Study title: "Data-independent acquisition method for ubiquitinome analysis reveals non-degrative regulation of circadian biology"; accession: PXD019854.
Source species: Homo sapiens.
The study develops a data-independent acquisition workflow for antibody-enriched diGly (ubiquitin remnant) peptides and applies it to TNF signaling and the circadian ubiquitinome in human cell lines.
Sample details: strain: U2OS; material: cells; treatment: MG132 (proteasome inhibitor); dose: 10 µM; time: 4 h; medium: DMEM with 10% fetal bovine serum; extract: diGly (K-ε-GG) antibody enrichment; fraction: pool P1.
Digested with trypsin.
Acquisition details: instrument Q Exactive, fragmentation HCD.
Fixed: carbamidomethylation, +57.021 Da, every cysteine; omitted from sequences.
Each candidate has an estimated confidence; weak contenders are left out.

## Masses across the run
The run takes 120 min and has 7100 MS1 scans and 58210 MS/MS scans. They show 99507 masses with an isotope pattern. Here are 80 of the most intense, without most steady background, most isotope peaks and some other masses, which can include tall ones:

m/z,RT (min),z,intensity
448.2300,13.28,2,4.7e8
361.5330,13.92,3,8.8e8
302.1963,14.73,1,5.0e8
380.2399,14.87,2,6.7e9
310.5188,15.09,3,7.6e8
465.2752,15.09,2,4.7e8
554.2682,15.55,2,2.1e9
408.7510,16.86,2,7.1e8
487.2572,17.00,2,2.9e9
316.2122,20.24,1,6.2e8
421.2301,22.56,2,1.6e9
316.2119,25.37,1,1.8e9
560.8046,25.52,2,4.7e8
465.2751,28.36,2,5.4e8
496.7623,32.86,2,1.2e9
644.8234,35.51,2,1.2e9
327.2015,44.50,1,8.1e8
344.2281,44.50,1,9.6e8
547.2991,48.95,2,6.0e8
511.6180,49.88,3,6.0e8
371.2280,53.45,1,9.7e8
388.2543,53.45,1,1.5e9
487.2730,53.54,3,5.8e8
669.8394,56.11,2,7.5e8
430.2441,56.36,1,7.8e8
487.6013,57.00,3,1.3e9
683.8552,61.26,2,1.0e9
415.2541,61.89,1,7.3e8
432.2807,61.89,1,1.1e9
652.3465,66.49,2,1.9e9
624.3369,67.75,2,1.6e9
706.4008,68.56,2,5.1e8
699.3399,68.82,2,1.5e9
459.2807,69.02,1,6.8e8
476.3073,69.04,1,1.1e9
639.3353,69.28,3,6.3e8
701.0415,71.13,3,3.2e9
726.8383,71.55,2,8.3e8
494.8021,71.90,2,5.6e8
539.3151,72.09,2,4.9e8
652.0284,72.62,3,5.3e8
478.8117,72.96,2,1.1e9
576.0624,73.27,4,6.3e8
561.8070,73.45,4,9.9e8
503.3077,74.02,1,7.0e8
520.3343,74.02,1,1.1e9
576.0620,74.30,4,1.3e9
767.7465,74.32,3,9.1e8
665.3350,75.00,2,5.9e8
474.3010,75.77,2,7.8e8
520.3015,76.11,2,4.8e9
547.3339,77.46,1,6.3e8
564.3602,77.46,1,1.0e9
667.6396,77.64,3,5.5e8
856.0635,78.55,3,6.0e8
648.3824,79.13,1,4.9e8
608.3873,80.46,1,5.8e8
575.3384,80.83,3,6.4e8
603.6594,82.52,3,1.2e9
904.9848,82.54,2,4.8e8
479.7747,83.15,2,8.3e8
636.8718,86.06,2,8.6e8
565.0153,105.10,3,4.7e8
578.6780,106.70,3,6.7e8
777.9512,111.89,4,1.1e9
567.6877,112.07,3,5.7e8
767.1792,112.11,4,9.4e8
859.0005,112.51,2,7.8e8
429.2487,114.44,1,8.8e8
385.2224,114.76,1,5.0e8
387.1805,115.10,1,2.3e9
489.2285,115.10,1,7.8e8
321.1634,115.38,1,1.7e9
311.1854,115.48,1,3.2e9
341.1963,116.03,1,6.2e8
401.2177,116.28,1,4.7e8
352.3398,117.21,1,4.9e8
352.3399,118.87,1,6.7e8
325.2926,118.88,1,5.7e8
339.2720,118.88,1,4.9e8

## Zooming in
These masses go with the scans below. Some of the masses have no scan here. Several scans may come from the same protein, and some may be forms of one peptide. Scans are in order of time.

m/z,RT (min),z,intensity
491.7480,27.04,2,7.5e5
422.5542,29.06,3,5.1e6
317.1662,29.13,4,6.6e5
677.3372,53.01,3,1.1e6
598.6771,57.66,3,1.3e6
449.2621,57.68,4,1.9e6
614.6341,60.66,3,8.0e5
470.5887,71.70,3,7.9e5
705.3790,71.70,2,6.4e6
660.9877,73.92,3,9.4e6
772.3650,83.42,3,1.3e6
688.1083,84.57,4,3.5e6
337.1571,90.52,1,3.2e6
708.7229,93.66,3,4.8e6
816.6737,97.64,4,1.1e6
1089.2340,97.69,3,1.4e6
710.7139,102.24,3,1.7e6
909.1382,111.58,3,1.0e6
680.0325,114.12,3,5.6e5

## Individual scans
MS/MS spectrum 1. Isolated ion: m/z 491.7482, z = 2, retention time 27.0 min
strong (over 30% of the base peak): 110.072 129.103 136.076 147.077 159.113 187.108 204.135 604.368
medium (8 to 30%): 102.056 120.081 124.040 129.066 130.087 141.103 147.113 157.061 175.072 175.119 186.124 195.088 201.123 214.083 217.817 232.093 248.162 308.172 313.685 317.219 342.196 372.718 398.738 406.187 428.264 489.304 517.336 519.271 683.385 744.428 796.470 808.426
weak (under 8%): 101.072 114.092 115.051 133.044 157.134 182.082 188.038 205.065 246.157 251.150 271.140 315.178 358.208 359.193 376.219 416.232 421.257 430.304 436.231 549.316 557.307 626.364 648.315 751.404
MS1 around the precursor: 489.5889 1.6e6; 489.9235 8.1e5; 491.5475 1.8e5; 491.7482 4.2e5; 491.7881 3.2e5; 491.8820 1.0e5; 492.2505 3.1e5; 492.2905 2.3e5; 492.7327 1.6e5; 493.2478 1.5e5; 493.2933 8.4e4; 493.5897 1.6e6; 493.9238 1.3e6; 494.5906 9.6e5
Explained peaks: y1 +K = 147.11; y2 +G = 204.14; y3 +L = 317.22; y4 +L = 430.30; y5 +S = 517.34; y6 +S = 604.37; y7 +M[Oxidation] = 751.40; y8 +G = 808.43; b2 +SS = 175.07; b3 +G = 232.09; y1-H2O = 129.10; y1-NH3 = 130.09; y2-H2O = 186.12; y2-NH3 = 187.11; y8-CH4SO = 744.43; b2-H2O = 157.06; b3-H2O = 214.08; a2 = 147.08
Rank 1: SSGM[Oxidation]SSLLGK
Chance of being right: 99%

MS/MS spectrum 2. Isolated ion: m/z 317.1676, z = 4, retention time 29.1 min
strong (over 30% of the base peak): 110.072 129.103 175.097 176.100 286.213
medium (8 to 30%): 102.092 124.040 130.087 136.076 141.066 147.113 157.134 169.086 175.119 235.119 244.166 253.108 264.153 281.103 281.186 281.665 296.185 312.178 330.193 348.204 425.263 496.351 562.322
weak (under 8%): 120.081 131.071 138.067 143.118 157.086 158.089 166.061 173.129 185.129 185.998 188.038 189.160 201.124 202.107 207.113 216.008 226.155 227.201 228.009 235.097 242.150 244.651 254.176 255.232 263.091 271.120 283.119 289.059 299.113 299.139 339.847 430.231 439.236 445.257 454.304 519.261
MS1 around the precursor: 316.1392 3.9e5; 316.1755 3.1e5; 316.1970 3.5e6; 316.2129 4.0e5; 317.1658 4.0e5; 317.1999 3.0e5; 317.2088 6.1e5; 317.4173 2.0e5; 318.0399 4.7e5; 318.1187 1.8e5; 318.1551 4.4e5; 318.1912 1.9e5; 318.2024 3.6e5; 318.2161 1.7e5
Explained peaks: y1 +R = 175.12; y2 +H = 312.18; y3 +I = 425.26; y4 +H = 562.32; y4++ = 281.67; y7++ +DTV = 439.24; b2 +AL = 185.13; b3 +G = 242.15; y7-H2O++ = 430.23; a2 = 157.13; imm(H) = 110.07
Rank 1: ALGM[Oxidation]DTVHIHR
Chance of being right: 99%

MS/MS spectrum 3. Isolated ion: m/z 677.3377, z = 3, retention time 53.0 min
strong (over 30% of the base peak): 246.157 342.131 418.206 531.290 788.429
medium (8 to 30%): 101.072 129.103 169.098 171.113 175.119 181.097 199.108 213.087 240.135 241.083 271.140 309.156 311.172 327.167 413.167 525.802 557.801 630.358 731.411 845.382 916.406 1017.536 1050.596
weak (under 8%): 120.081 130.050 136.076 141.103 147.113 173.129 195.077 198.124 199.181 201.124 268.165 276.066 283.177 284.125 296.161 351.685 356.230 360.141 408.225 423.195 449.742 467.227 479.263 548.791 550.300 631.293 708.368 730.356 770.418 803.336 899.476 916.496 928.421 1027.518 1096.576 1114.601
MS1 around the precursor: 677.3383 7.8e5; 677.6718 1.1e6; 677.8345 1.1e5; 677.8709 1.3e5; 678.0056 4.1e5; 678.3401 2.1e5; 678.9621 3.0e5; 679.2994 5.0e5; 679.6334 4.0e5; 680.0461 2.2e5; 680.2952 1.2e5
Explained peaks: y1 +R = 175.12; y2 +A = 246.16; y3++ +D = 181.10; y4 +G = 418.21; y5 +L = 531.29; y6 +V = 630.36; y7 +T = 731.41; y8 +G = 788.43; y9 +Q = 916.50; y10 +T = 1017.54; y11 +P = 1114.60; y11++ = 557.80; b2 +IK[GG] = 356.23; b4 +DC = 631.29; b5 +V = 730.36; b6 +D = 845.38; b6++ = 423.20; y8-H2O = 770.42; y9-H2O++ = 449.74; y11-H2O = 1096.58; y11-H2O++ = 548.79; int AP-CO = 141.10; int AP = 169.10; int LG = 171.11; int TV-CO = 173.13; int PT = 199.11; int TV = 201.12; int DC = 276.07; int DAP = 284.13; int PTQ-H2O = 309.16; int PTQ = 327.17; imm(Q) = 101.07
Rank 1: IK[GG]DCVDAPTQGTVLGDAR
Chance of being right: 99%

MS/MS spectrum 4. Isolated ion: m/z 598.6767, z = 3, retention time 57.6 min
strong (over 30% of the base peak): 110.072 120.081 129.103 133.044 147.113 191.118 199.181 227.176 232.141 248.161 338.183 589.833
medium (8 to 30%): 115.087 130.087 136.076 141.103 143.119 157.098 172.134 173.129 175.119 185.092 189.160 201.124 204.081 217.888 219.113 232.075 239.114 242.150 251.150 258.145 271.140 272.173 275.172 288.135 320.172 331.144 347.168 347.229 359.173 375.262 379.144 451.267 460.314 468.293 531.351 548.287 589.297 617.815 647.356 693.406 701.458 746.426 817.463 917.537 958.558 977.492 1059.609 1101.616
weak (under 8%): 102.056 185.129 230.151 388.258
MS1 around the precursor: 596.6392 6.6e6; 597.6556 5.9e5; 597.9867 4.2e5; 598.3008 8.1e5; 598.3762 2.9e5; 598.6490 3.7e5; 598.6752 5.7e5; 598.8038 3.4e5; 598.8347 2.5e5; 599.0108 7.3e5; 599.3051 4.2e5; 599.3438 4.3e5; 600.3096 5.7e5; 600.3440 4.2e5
Explained peaks: y1 +K = 147.11; y2 +T = 248.16; y3 +V = 347.23; y4 +I = 460.31; y5 +A = 531.35; y7 +GL = 701.46; y9 +SE = 917.54; y11 +PS = 1101.62; b2 +LS = 201.12; b3 +H = 338.18; b4 +L = 451.27; b5 +K[GG] = 693.41; y1-H2O = 129.10; y1-NH3 = 130.09; y2-H2O = 230.15; b3-H2O = 320.17; a2 = 173.13; int GLA = 242.15; imm(E) = 102.06; imm(H) = 110.07
Rank 1: LSHLK[GG]PSSEGLAIVTK
Chance of being right: 99%
Probable second peptide in the scan: FACAVVCIQK (2+), giving b2 = 219.11; y2 = 275.17; b3 = 379.14; y3 = 388.26; y4 = 548.29; y5 = 647.36; y6 = 746.43; y7 = 817.46; y8 = 977.49

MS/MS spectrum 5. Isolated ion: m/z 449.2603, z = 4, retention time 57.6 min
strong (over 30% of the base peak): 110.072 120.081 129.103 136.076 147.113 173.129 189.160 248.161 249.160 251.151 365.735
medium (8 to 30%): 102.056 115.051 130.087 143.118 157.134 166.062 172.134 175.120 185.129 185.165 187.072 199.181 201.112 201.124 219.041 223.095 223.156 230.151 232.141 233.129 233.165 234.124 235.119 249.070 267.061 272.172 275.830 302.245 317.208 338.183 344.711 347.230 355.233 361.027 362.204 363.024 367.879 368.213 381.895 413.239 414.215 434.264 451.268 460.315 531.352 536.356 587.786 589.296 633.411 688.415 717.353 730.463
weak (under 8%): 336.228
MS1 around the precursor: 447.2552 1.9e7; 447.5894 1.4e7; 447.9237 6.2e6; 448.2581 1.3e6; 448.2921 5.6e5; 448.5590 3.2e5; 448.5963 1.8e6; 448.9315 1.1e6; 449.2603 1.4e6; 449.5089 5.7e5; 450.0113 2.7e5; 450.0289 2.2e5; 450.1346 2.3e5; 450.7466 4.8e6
Same neutral mass as scan 4, in a different charge state and at about the same time. Shared peaks include that scan's b2, b3, b4, y1, y2, y3, y4 and y5.
Explained peaks: y1 +K = 147.11; y2 +T = 248.16; y3 +V = 347.23; y4 +I = 460.32; y5 +A = 531.35; b2 +LS = 201.12; b3 +H = 338.18; b4 +L = 451.27; y1-H2O = 129.10; y1-NH3 = 130.09; y2-H2O = 230.15; a2 = 173.13; int GLAI = 355.23; imm(E) = 102.06; imm(H) = 110.07
Rank 1: LSHLK[GG]PSSEGLAIVTK
Chance of being right: 99%

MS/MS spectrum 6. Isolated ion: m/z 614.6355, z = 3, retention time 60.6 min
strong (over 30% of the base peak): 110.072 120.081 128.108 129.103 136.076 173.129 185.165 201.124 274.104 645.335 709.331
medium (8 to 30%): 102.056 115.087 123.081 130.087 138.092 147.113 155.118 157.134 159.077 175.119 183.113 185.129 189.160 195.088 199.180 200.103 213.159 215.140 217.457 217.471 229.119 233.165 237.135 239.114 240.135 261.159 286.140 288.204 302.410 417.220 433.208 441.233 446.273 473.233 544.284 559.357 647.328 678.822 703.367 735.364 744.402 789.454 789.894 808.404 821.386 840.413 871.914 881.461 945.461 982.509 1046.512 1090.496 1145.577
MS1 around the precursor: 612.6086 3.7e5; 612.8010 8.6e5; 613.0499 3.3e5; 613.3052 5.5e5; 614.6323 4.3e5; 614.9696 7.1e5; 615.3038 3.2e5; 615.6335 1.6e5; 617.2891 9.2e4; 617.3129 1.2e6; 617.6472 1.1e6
Explained peaks: y1 +R = 175.12; y6 = 709.33; y7 +V = 808.40; y8 +H = 945.46; y8++ = 473.23; y9 +T = 1046.51; y11++ +FY = 678.82; y12++ +L = 735.36; y14++ +GD = 821.39; y15++ +T = 871.91; b2 +VT = 201.12; y5-CH4SO = 544.28; y6-CH4SO = 645.34; y7-CH4SO = 744.40; y8-CH4SO = 881.46; y8-CH4SO++ = 441.23; y9-CH4SO = 982.51; y10-CH4SO = 1145.58; y12-CH4SO++ = 703.37; b2-H2O = 183.11; b3-H2O = 240.14; a2 = 173.13; int TG = 159.08; int DL = 229.12; int LF-CO = 233.17; int HV = 237.14; int TH = 239.11; int LF = 261.16; int TGD = 274.10; int GDL = 286.14; int GDLF = 433.21; imm(H) = 110.07; imm(F) = 120.08; imm(Y) = 136.08
Rank 1: VTGDLFYTHVTTM[Oxidation]GQR
Chance of being right: 99%

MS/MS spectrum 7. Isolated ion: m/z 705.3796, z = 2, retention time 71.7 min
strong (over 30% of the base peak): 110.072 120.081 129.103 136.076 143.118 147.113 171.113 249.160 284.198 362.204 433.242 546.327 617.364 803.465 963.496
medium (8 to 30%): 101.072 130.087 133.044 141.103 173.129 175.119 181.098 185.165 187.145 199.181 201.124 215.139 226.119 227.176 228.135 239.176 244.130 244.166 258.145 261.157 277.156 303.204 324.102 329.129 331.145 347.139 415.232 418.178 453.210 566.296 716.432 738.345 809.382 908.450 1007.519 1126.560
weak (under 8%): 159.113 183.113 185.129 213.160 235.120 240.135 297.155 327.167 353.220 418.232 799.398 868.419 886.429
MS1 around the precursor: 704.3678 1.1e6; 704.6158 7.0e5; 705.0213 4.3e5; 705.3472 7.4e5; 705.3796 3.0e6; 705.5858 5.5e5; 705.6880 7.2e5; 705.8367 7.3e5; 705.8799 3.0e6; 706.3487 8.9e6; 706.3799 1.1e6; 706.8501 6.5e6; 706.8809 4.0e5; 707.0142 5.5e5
Explained peaks: y1 +K = 147.11; y2 +N = 261.16; y3 +T = 362.20; y4 +A = 433.24; y5 +L = 546.33; y6 +A = 617.36; y7 +V = 716.43; y8 +S = 803.47; y9 +C = 963.50; y10 +Y = 1126.56; b2 +GI = 171.11; b3 +L = 284.20; y1-H2O = 129.10; y1-NH3 = 130.09; y2-NH3 = 244.13; y4-H2O = 415.23; a2 = 143.12; int AL = 185.13; int IL-CO = 199.18; int IL = 227.18; int SVA-H2O = 240.14; int LY-CO = 249.16; int SVA = 258.15; int LY = 277.16; int YC = 324.10; int CSV-H2O = 329.13; int CSV = 347.14; int CSVA = 418.18; imm(C(cam)) = 133.04; imm(Y) = 136.08
Rank 1: GILYCSVALATNK
Chance of being right: 99%

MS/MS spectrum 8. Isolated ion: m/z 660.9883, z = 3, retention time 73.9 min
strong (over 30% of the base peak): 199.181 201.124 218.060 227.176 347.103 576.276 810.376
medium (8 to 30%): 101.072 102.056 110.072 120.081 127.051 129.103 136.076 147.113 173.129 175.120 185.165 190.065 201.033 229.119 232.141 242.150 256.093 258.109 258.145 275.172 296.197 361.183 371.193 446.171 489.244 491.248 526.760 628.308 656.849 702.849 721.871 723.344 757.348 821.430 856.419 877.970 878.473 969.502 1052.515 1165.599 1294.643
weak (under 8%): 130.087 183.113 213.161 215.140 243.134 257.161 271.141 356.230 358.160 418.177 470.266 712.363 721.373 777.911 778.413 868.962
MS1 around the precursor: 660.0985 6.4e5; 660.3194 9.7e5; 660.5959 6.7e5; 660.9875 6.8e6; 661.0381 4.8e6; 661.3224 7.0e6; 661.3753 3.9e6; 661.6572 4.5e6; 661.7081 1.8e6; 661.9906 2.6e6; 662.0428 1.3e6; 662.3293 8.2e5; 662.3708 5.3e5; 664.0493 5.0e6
Explained peaks: y1 +R = 175.12; y2 +G = 232.14; y3 +E = 361.18; y4 +Q = 489.24; y5 +S = 576.28; y6 +F = 723.34; y7 +S = 810.38; y8 +K[GG] = 1052.52; y8++ = 526.76; y9 +I = 1165.60; y10 +E = 1294.64; b2 +GC = 218.06; b3 +E = 347.10; b4 +V = 446.17; y11-H2O++ = 702.85; a2 = 190.07; a4 = 418.18; int IQE = 371.19; int EVIQ = 470.27; imm(Q) = 101.07; imm(E) = 102.06; imm(F) = 120.08
Rank 1: GCEVIQEIK[GG]SFSQEGR
Chance of being right: 99%

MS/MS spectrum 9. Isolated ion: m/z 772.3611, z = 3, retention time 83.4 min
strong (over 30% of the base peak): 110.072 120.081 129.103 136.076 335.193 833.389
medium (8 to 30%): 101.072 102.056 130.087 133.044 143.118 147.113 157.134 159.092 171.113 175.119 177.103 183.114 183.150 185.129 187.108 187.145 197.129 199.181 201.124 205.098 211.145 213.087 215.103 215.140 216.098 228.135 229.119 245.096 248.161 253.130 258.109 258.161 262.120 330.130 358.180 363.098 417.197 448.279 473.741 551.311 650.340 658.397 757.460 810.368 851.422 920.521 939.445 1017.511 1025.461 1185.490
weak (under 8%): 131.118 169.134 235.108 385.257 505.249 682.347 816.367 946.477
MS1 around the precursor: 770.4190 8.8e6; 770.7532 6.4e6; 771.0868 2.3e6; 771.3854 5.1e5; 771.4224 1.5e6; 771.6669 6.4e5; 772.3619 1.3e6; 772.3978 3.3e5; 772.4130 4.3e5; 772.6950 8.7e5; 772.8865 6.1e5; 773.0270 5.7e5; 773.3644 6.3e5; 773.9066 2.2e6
Explained peaks: y1 +K = 147.11; y2 +T = 248.16; y3 +S = 335.19; y4 +I = 448.28; y6 +SD = 650.34; y7 +C = 810.37; y9 +SQ = 1025.46; y10 +C = 1185.49; b2 +QE = 258.11; b7 = 833.39; b8 +L = 946.48; b9 +A = 1017.51; y1-H2O = 129.10; y1-NH3 = 130.09; b7-NH3 = 816.37; a1 = 101.07; int PM[Oxidation]L = 358.18; int CSD = 363.10; int DIST = 417.20; int PM[Oxidation]LF = 505.25; imm(E) = 102.06; imm(F) = 120.08; imm(C(cam)) = 133.04
Rank 1: QEPM[Oxidation]LFALAICSQCSDISTK
Chance of being right: 99%

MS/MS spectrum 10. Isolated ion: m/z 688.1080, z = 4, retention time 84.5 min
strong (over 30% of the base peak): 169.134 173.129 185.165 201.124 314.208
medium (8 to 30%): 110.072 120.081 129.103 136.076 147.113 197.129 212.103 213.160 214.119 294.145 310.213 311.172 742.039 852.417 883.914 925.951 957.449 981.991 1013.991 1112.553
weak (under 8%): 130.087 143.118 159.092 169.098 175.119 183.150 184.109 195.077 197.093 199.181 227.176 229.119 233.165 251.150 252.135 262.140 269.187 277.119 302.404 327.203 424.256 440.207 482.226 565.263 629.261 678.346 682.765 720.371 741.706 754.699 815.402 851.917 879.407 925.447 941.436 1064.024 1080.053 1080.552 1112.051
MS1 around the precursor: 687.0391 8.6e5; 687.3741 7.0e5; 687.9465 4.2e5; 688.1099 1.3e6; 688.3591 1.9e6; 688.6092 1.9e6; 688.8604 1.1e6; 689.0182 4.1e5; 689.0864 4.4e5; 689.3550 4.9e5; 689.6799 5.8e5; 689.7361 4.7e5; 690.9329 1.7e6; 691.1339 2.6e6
Explained peaks: y1 +K = 147.11; y2 +D = 262.14; y4 +GY = 482.23; y5 +M[Oxidation] = 629.26; y7 +HL = 879.41; y7++ = 440.21; y14++ = 883.91; y15++ +F = 957.45; y16++ +L = 1013.99; y18++ +PV = 1112.05; y18+++ = 741.71; b2 +SL = 201.12; b3 +L = 314.21; y1-H2O = 129.10; y1-NH3 = 130.09; y5-CH4SO = 565.26; y6-CH4SO = 678.35; y7-CH4SO = 815.40; y14-CH4SO++ = 851.92; y15-CH4SO++ = 925.45; y16-CH4SO++ = 981.99; y18-CH4SO++ = 1080.05; a2 = 173.13; int PV-CO = 169.13; int NP-CO = 184.11; int LV-CO = 185.17; int PV = 197.13; int LL-CO = 199.18; int NP = 212.10; int LV = 213.16; int VN = 214.12; int LL = 227.18; int IH = 251.15; int PVL = 310.21; int VNP = 311.17; int LVN = 327.20; int LVNP = 424.26; imm(H) = 110.07; imm(F) = 120.08; imm(Y) = 136.08; y18+++ isotope = 742.04; y14-CH4SO++ isotope = 852.42; y15-CH4SO++ isotope = 925.95; y18-CH4SO++ isotope = 1080.55; y18++ isotope = 1112.55
Rank 1: SLLVNPVLFPNREDYIHLM[Oxidation]GYDK
Chance of being right: 99%

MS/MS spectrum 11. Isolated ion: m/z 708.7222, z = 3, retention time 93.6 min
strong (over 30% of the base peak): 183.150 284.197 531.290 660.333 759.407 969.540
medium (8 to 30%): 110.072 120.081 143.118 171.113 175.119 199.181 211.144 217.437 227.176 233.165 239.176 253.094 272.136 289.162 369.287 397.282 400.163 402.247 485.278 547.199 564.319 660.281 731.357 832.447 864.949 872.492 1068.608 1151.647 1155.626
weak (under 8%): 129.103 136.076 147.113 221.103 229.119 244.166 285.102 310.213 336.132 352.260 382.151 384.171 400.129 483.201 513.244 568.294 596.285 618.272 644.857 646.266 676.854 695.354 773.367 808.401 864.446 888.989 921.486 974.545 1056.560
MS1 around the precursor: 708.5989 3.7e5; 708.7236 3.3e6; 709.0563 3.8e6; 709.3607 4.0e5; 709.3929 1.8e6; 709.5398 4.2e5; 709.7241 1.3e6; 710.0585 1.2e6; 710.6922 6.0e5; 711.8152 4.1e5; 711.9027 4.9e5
Explained peaks: y1 +R = 175.12; y2 +N = 289.16; y3 +I = 402.25; y4 +E = 531.29; y5 +E = 660.33; y6 +V = 759.41; y7 +L = 872.49; y8 +P = 969.54; y8++ = 485.28; y9 +V = 1068.61; y11++ +HM[Oxidation] = 676.85; y14++ +LFD = 864.45; b2 +LG = 171.11; b3 +L = 284.20; b4 +I = 397.28; b9 = 1056.56; b10 +V = 1155.63; y2-NH3 = 272.14; y10-CH4SO = 1151.65; y11-CH4SO++ = 644.86; y14-CH4SO++ = 832.45; a2 = 143.12; a4 = 369.29; int PL-CO = 183.15; int LI-CO = 199.18; int PL = 211.14; int LI = 227.18; int VE = 229.12; int DH = 253.09; int HM[Oxidation] = 285.10; int VPL = 310.21; int HM[Oxidation]V = 384.17; int DHM[Oxidation] = 400.13; int FDH = 400.16; int LFDH = 513.24; int FDHM[Oxidation] = 547.20; imm(H) = 110.07; imm(F) = 120.08; y14++ isotope = 864.95
Rank 1: LGLILFDHM[Oxidation]VPLVEEINR
Chance of being right: 99%

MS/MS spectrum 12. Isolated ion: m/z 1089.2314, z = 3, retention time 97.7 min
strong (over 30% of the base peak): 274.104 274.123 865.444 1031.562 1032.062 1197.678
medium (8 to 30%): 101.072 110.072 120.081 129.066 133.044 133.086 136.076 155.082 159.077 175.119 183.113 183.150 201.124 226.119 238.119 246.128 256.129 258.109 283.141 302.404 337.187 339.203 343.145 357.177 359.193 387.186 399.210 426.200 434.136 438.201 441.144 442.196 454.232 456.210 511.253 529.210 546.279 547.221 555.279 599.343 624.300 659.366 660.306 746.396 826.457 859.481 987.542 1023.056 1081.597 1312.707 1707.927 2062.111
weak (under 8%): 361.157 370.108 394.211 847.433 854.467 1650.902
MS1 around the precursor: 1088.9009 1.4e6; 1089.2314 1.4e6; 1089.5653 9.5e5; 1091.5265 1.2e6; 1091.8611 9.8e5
Explained peaks: y1 +R = 175.12; y3 +SH = 399.21; y4 +F = 546.28; y5 +I = 659.37; y6 +S = 746.40; y7 +L = 859.48; y8 +Q = 987.54; y10 +PI = 1197.68; y10++ = 599.34; y11 +D = 1312.71; y14 +PQL = 1650.90; y15 +G = 1707.93; y15++ = 854.47; y19 = 2062.11; y19++ = 1031.56; b2 +TG = 159.08; b3 +D = 274.10; b4 +I = 387.19; b5 +C = 547.22; b6 +I = 660.31; y19-NH3++ = 1023.06; b5-H2O = 529.21; a4 = 359.19; int GA = 129.07; int PG = 155.08; int IS-H2O = 183.11; int IS = 201.12; int PQ = 226.12; int PGT-H2O = 238.12; int IC-CO = 246.13; int PGT = 256.13; int GAE = 258.11; int IC = 274.12; int GPQ = 283.14; int PQL = 339.20; int CIS-H2O = 343.15; int QLD = 357.18; int CIS = 361.16; int PQLD = 454.23; imm(Q) = 101.07; imm(H) = 110.07; imm(F) = 120.08; imm(C(cam)) = 133.04; y19++ isotope = 1032.06
Rank 1: TGDICISVGAEVPGTVGPQLDPIQLSIFSHR as its M+2 isotope
Chance of being right: 99%

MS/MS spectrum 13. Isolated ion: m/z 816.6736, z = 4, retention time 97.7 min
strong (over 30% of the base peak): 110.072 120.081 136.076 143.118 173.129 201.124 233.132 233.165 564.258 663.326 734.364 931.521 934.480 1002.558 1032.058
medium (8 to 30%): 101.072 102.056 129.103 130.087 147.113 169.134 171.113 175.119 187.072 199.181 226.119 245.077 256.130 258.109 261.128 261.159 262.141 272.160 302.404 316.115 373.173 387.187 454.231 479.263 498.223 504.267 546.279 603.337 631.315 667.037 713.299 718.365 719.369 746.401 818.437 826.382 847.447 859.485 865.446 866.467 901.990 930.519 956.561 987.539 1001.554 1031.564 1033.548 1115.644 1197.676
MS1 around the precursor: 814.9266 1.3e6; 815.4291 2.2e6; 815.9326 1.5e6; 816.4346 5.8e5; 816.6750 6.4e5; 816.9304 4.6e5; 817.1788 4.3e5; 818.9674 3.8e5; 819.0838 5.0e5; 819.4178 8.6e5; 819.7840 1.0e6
Explained peaks: y1 +R = 175.12; y4 +FSH = 546.28; y6 +SI = 746.40; y7 +L = 859.49; y8 +Q = 987.54; y10 +PI = 1197.68; y19++ = 1031.56; b4 = 387.19; imm(Q) = 101.07; imm(E) = 102.06; imm(H) = 110.07; imm(F) = 120.08; y19++ isotope = 1032.06
Rank 1: TGDICISVGAEVPGTVGPQLDPIQLSIFSHR
Chance of being right: 90%
Probable second peptide in the scan: FIECYIAEQNM[Oxidation]VSIAVGCATR (3+), giving b2 = 261.16; y5 = 564.26; y6 = 663.33; b5 = 713.30; y7 = 734.36; b6 = 826.38; y8 = 847.45; y9 = 934.48; y10 = 1033.55

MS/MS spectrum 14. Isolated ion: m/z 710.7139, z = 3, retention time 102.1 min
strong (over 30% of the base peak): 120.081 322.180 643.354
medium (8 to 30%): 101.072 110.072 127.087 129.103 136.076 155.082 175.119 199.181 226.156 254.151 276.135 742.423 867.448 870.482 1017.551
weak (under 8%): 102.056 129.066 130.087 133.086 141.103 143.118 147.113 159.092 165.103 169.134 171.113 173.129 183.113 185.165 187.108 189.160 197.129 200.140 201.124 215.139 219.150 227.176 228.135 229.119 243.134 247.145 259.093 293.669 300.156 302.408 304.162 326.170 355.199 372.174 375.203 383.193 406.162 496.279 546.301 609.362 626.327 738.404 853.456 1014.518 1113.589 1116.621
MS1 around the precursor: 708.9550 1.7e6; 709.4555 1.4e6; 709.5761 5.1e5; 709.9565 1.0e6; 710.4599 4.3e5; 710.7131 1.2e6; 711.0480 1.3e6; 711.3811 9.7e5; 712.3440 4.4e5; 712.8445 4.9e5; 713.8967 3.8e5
Explained peaks: y1 +R = 175.12; y2 +E = 304.16; y3 +K[GG] = 546.30; y4 +P = 643.35; y4++ = 322.18; y5 +V = 742.42; y6 +Q = 870.48; y7 +F = 1017.55; y8 +V = 1116.62; b2 +GP = 155.08; b3 +V = 254.15; b4 +E = 383.19; b5 +L = 496.28; b6 +L = 609.36; b7 +E = 738.40; b8 +E = 867.45; b9 +F = 1014.52; b10 +V = 1113.59; y4-NH3 = 626.33; y6-NH3 = 853.46; a2 = 127.09; a3 = 226.16; a4 = 355.20; int PV-CO = 169.13; int PV = 197.13; int LL-CO = 199.18; int QV-CO = 200.14; int VE-CO = 201.12; int EL-CO = 215.14; int FV-CO = 219.15; int LL = 227.18; int QV = 228.14; int VE = 229.12; int EL = 243.13; int FV = 247.15; int EE = 259.09; int FQ = 276.14; int PVE = 326.17; int VFQ = 375.20; int EEF = 406.16; imm(Q) = 101.07; imm(E) = 102.06; imm(F) = 120.08
Rank 1: GPVELLEEFVFQVPK[GG]ER
Chance of being right: 99%

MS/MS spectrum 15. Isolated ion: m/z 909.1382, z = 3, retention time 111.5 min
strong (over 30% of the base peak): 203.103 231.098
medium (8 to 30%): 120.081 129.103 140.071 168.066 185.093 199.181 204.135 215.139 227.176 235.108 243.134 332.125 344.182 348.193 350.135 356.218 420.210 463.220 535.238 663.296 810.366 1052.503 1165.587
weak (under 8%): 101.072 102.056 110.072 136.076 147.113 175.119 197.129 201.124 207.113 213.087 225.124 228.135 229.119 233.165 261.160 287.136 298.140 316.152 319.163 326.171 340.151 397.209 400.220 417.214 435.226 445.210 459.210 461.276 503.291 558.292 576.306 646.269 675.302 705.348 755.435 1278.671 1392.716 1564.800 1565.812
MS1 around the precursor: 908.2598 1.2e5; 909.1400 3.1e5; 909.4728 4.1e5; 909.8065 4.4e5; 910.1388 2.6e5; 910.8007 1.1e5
Explained peaks: y1 +K = 147.11; y2 +G = 204.14; y3 +D = 319.16; y4 +T = 420.21; y5 +D = 535.24; y6 +Q = 663.30; y7 +F = 810.37; y8 +K[GG] = 1052.50; y9 +L = 1165.59; y10 +I = 1278.67; y11 +N = 1392.72; y13 +TA = 1564.80; b2 +TE = 231.10; b3 +L = 344.18; b4 +D = 459.21; y1-H2O = 129.10; y6-NH3 = 646.27; b2-H2O = 213.09; b3-H2O = 326.17; b6-H2O = 675.30; a2 = 203.10; int IT-H2O = 197.13; int LI-CO = 199.18; int LD-CO = 201.12; int SF-CO = 207.11; int IT = 215.14; int EL-H2O = 225.12; int LI = 227.18; int NI = 228.14; int LD = 229.12; int FL-CO = 233.17; int SF = 235.11; int EL = 243.13; int FL = 261.16; int TAN = 287.14; int LDS-H2O = 298.14; int LDS = 316.15; int DSF-H2O = 332.13; int SFL = 348.19; int DSF = 350.14; int LIE = 356.22; int ITAN = 400.22; int SFLI = 461.28; int LDSF = 463.22; int FLIE = 503.29; imm(Q) = 101.07; imm(E) = 102.06; imm(F) = 120.08; y13 isotope = 1565.81
Rank 1: TELDSFLIEITANILK[GG]FQDTDGK
Chance of being right: 99%

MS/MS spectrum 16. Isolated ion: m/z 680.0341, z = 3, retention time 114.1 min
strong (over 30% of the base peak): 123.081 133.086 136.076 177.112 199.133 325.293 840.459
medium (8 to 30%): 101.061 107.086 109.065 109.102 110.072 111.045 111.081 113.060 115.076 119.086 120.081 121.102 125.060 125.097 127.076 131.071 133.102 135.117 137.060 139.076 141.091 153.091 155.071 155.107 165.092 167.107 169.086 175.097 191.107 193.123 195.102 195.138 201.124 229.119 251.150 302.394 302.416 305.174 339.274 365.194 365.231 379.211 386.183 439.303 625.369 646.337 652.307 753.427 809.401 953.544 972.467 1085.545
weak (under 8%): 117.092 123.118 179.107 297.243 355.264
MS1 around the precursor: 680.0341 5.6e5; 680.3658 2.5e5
Explained peaks: none
Rank 1: none found

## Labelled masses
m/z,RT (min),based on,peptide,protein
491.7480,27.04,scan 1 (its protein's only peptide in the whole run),SSGM[Oxidation]SSLLGK,CFDP1 (rests on one peptide)
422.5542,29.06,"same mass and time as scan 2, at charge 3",ALGM[Oxidation]DTVHIHR,OPLAH
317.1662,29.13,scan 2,ALGM[Oxidation]DTVHIHR,OPLAH
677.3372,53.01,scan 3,IK[GG]DCVDAPTQGTVLGDAR,SLC43A1
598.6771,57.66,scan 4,LSHLK[GG]PSSEGLAIVTK,RO60
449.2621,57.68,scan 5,LSHLK[GG]PSSEGLAIVTK,RO60
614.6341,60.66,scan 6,VTGDLFYTHVTTM[Oxidation]GQR,SLC43A1
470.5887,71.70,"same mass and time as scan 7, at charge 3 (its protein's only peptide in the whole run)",GILYCSVALATNK,ATP7A (rests on one peptide)
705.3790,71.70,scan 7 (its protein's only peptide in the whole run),GILYCSVALATNK,ATP7A (rests on one peptide)
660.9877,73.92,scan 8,GCEVIQEIK[GG]SFSQEGR,RO60
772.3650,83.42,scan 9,QEPM[Oxidation]LFALAICSQCSDISTK,RO60
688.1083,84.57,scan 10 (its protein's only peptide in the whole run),SLLVNPVLFPNREDYIHLM[Oxidation]GYDK,TMEM70 (rests on one peptide)
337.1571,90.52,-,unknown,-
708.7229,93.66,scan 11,LGLILFDHM[Oxidation]VPLVEEINR,INTS15
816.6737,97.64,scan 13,TGDICISVGAEVPGTVGPQLDPIQLSIFSHR,OPLAH
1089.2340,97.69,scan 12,TGDICISVGAEVPGTVGPQLDPIQLSIFSHR as its M+2 isotope,OPLAH
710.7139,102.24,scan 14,GPVELLEEFVFQVPK[GG]ER,INTS15
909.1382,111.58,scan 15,TELDSFLIEITANILK[GG]FQDTDGK,PGD
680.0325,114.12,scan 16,unknown,-

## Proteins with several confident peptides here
- Scans 2, 12 and 13: 2 peptides of 5-oxoprolinase (OPLAH, O14841). These scans cover residues 502-512 and 714-744 of its 1288 residues.
- Scans 3 and 6: 2 peptides of Large neutral amino acids transporter small subunit 3 (SLC43A1, O75387). These scans cover residues 245-260 and 381-398 of its 559 residues.
- Scans 4, 5, 8 and 9: 3 peptides of RNA-binding protein RO60 (RO60, P10155). These scans cover residues 70-85, 89-108 and 185-200 of its 538 residues.
- Scans 11 and 14: 2 peptides of Integrator complex subunit 15 (INTS15, Q96N11). These scans cover residues 43-59 and 314-331 of its 449 residues.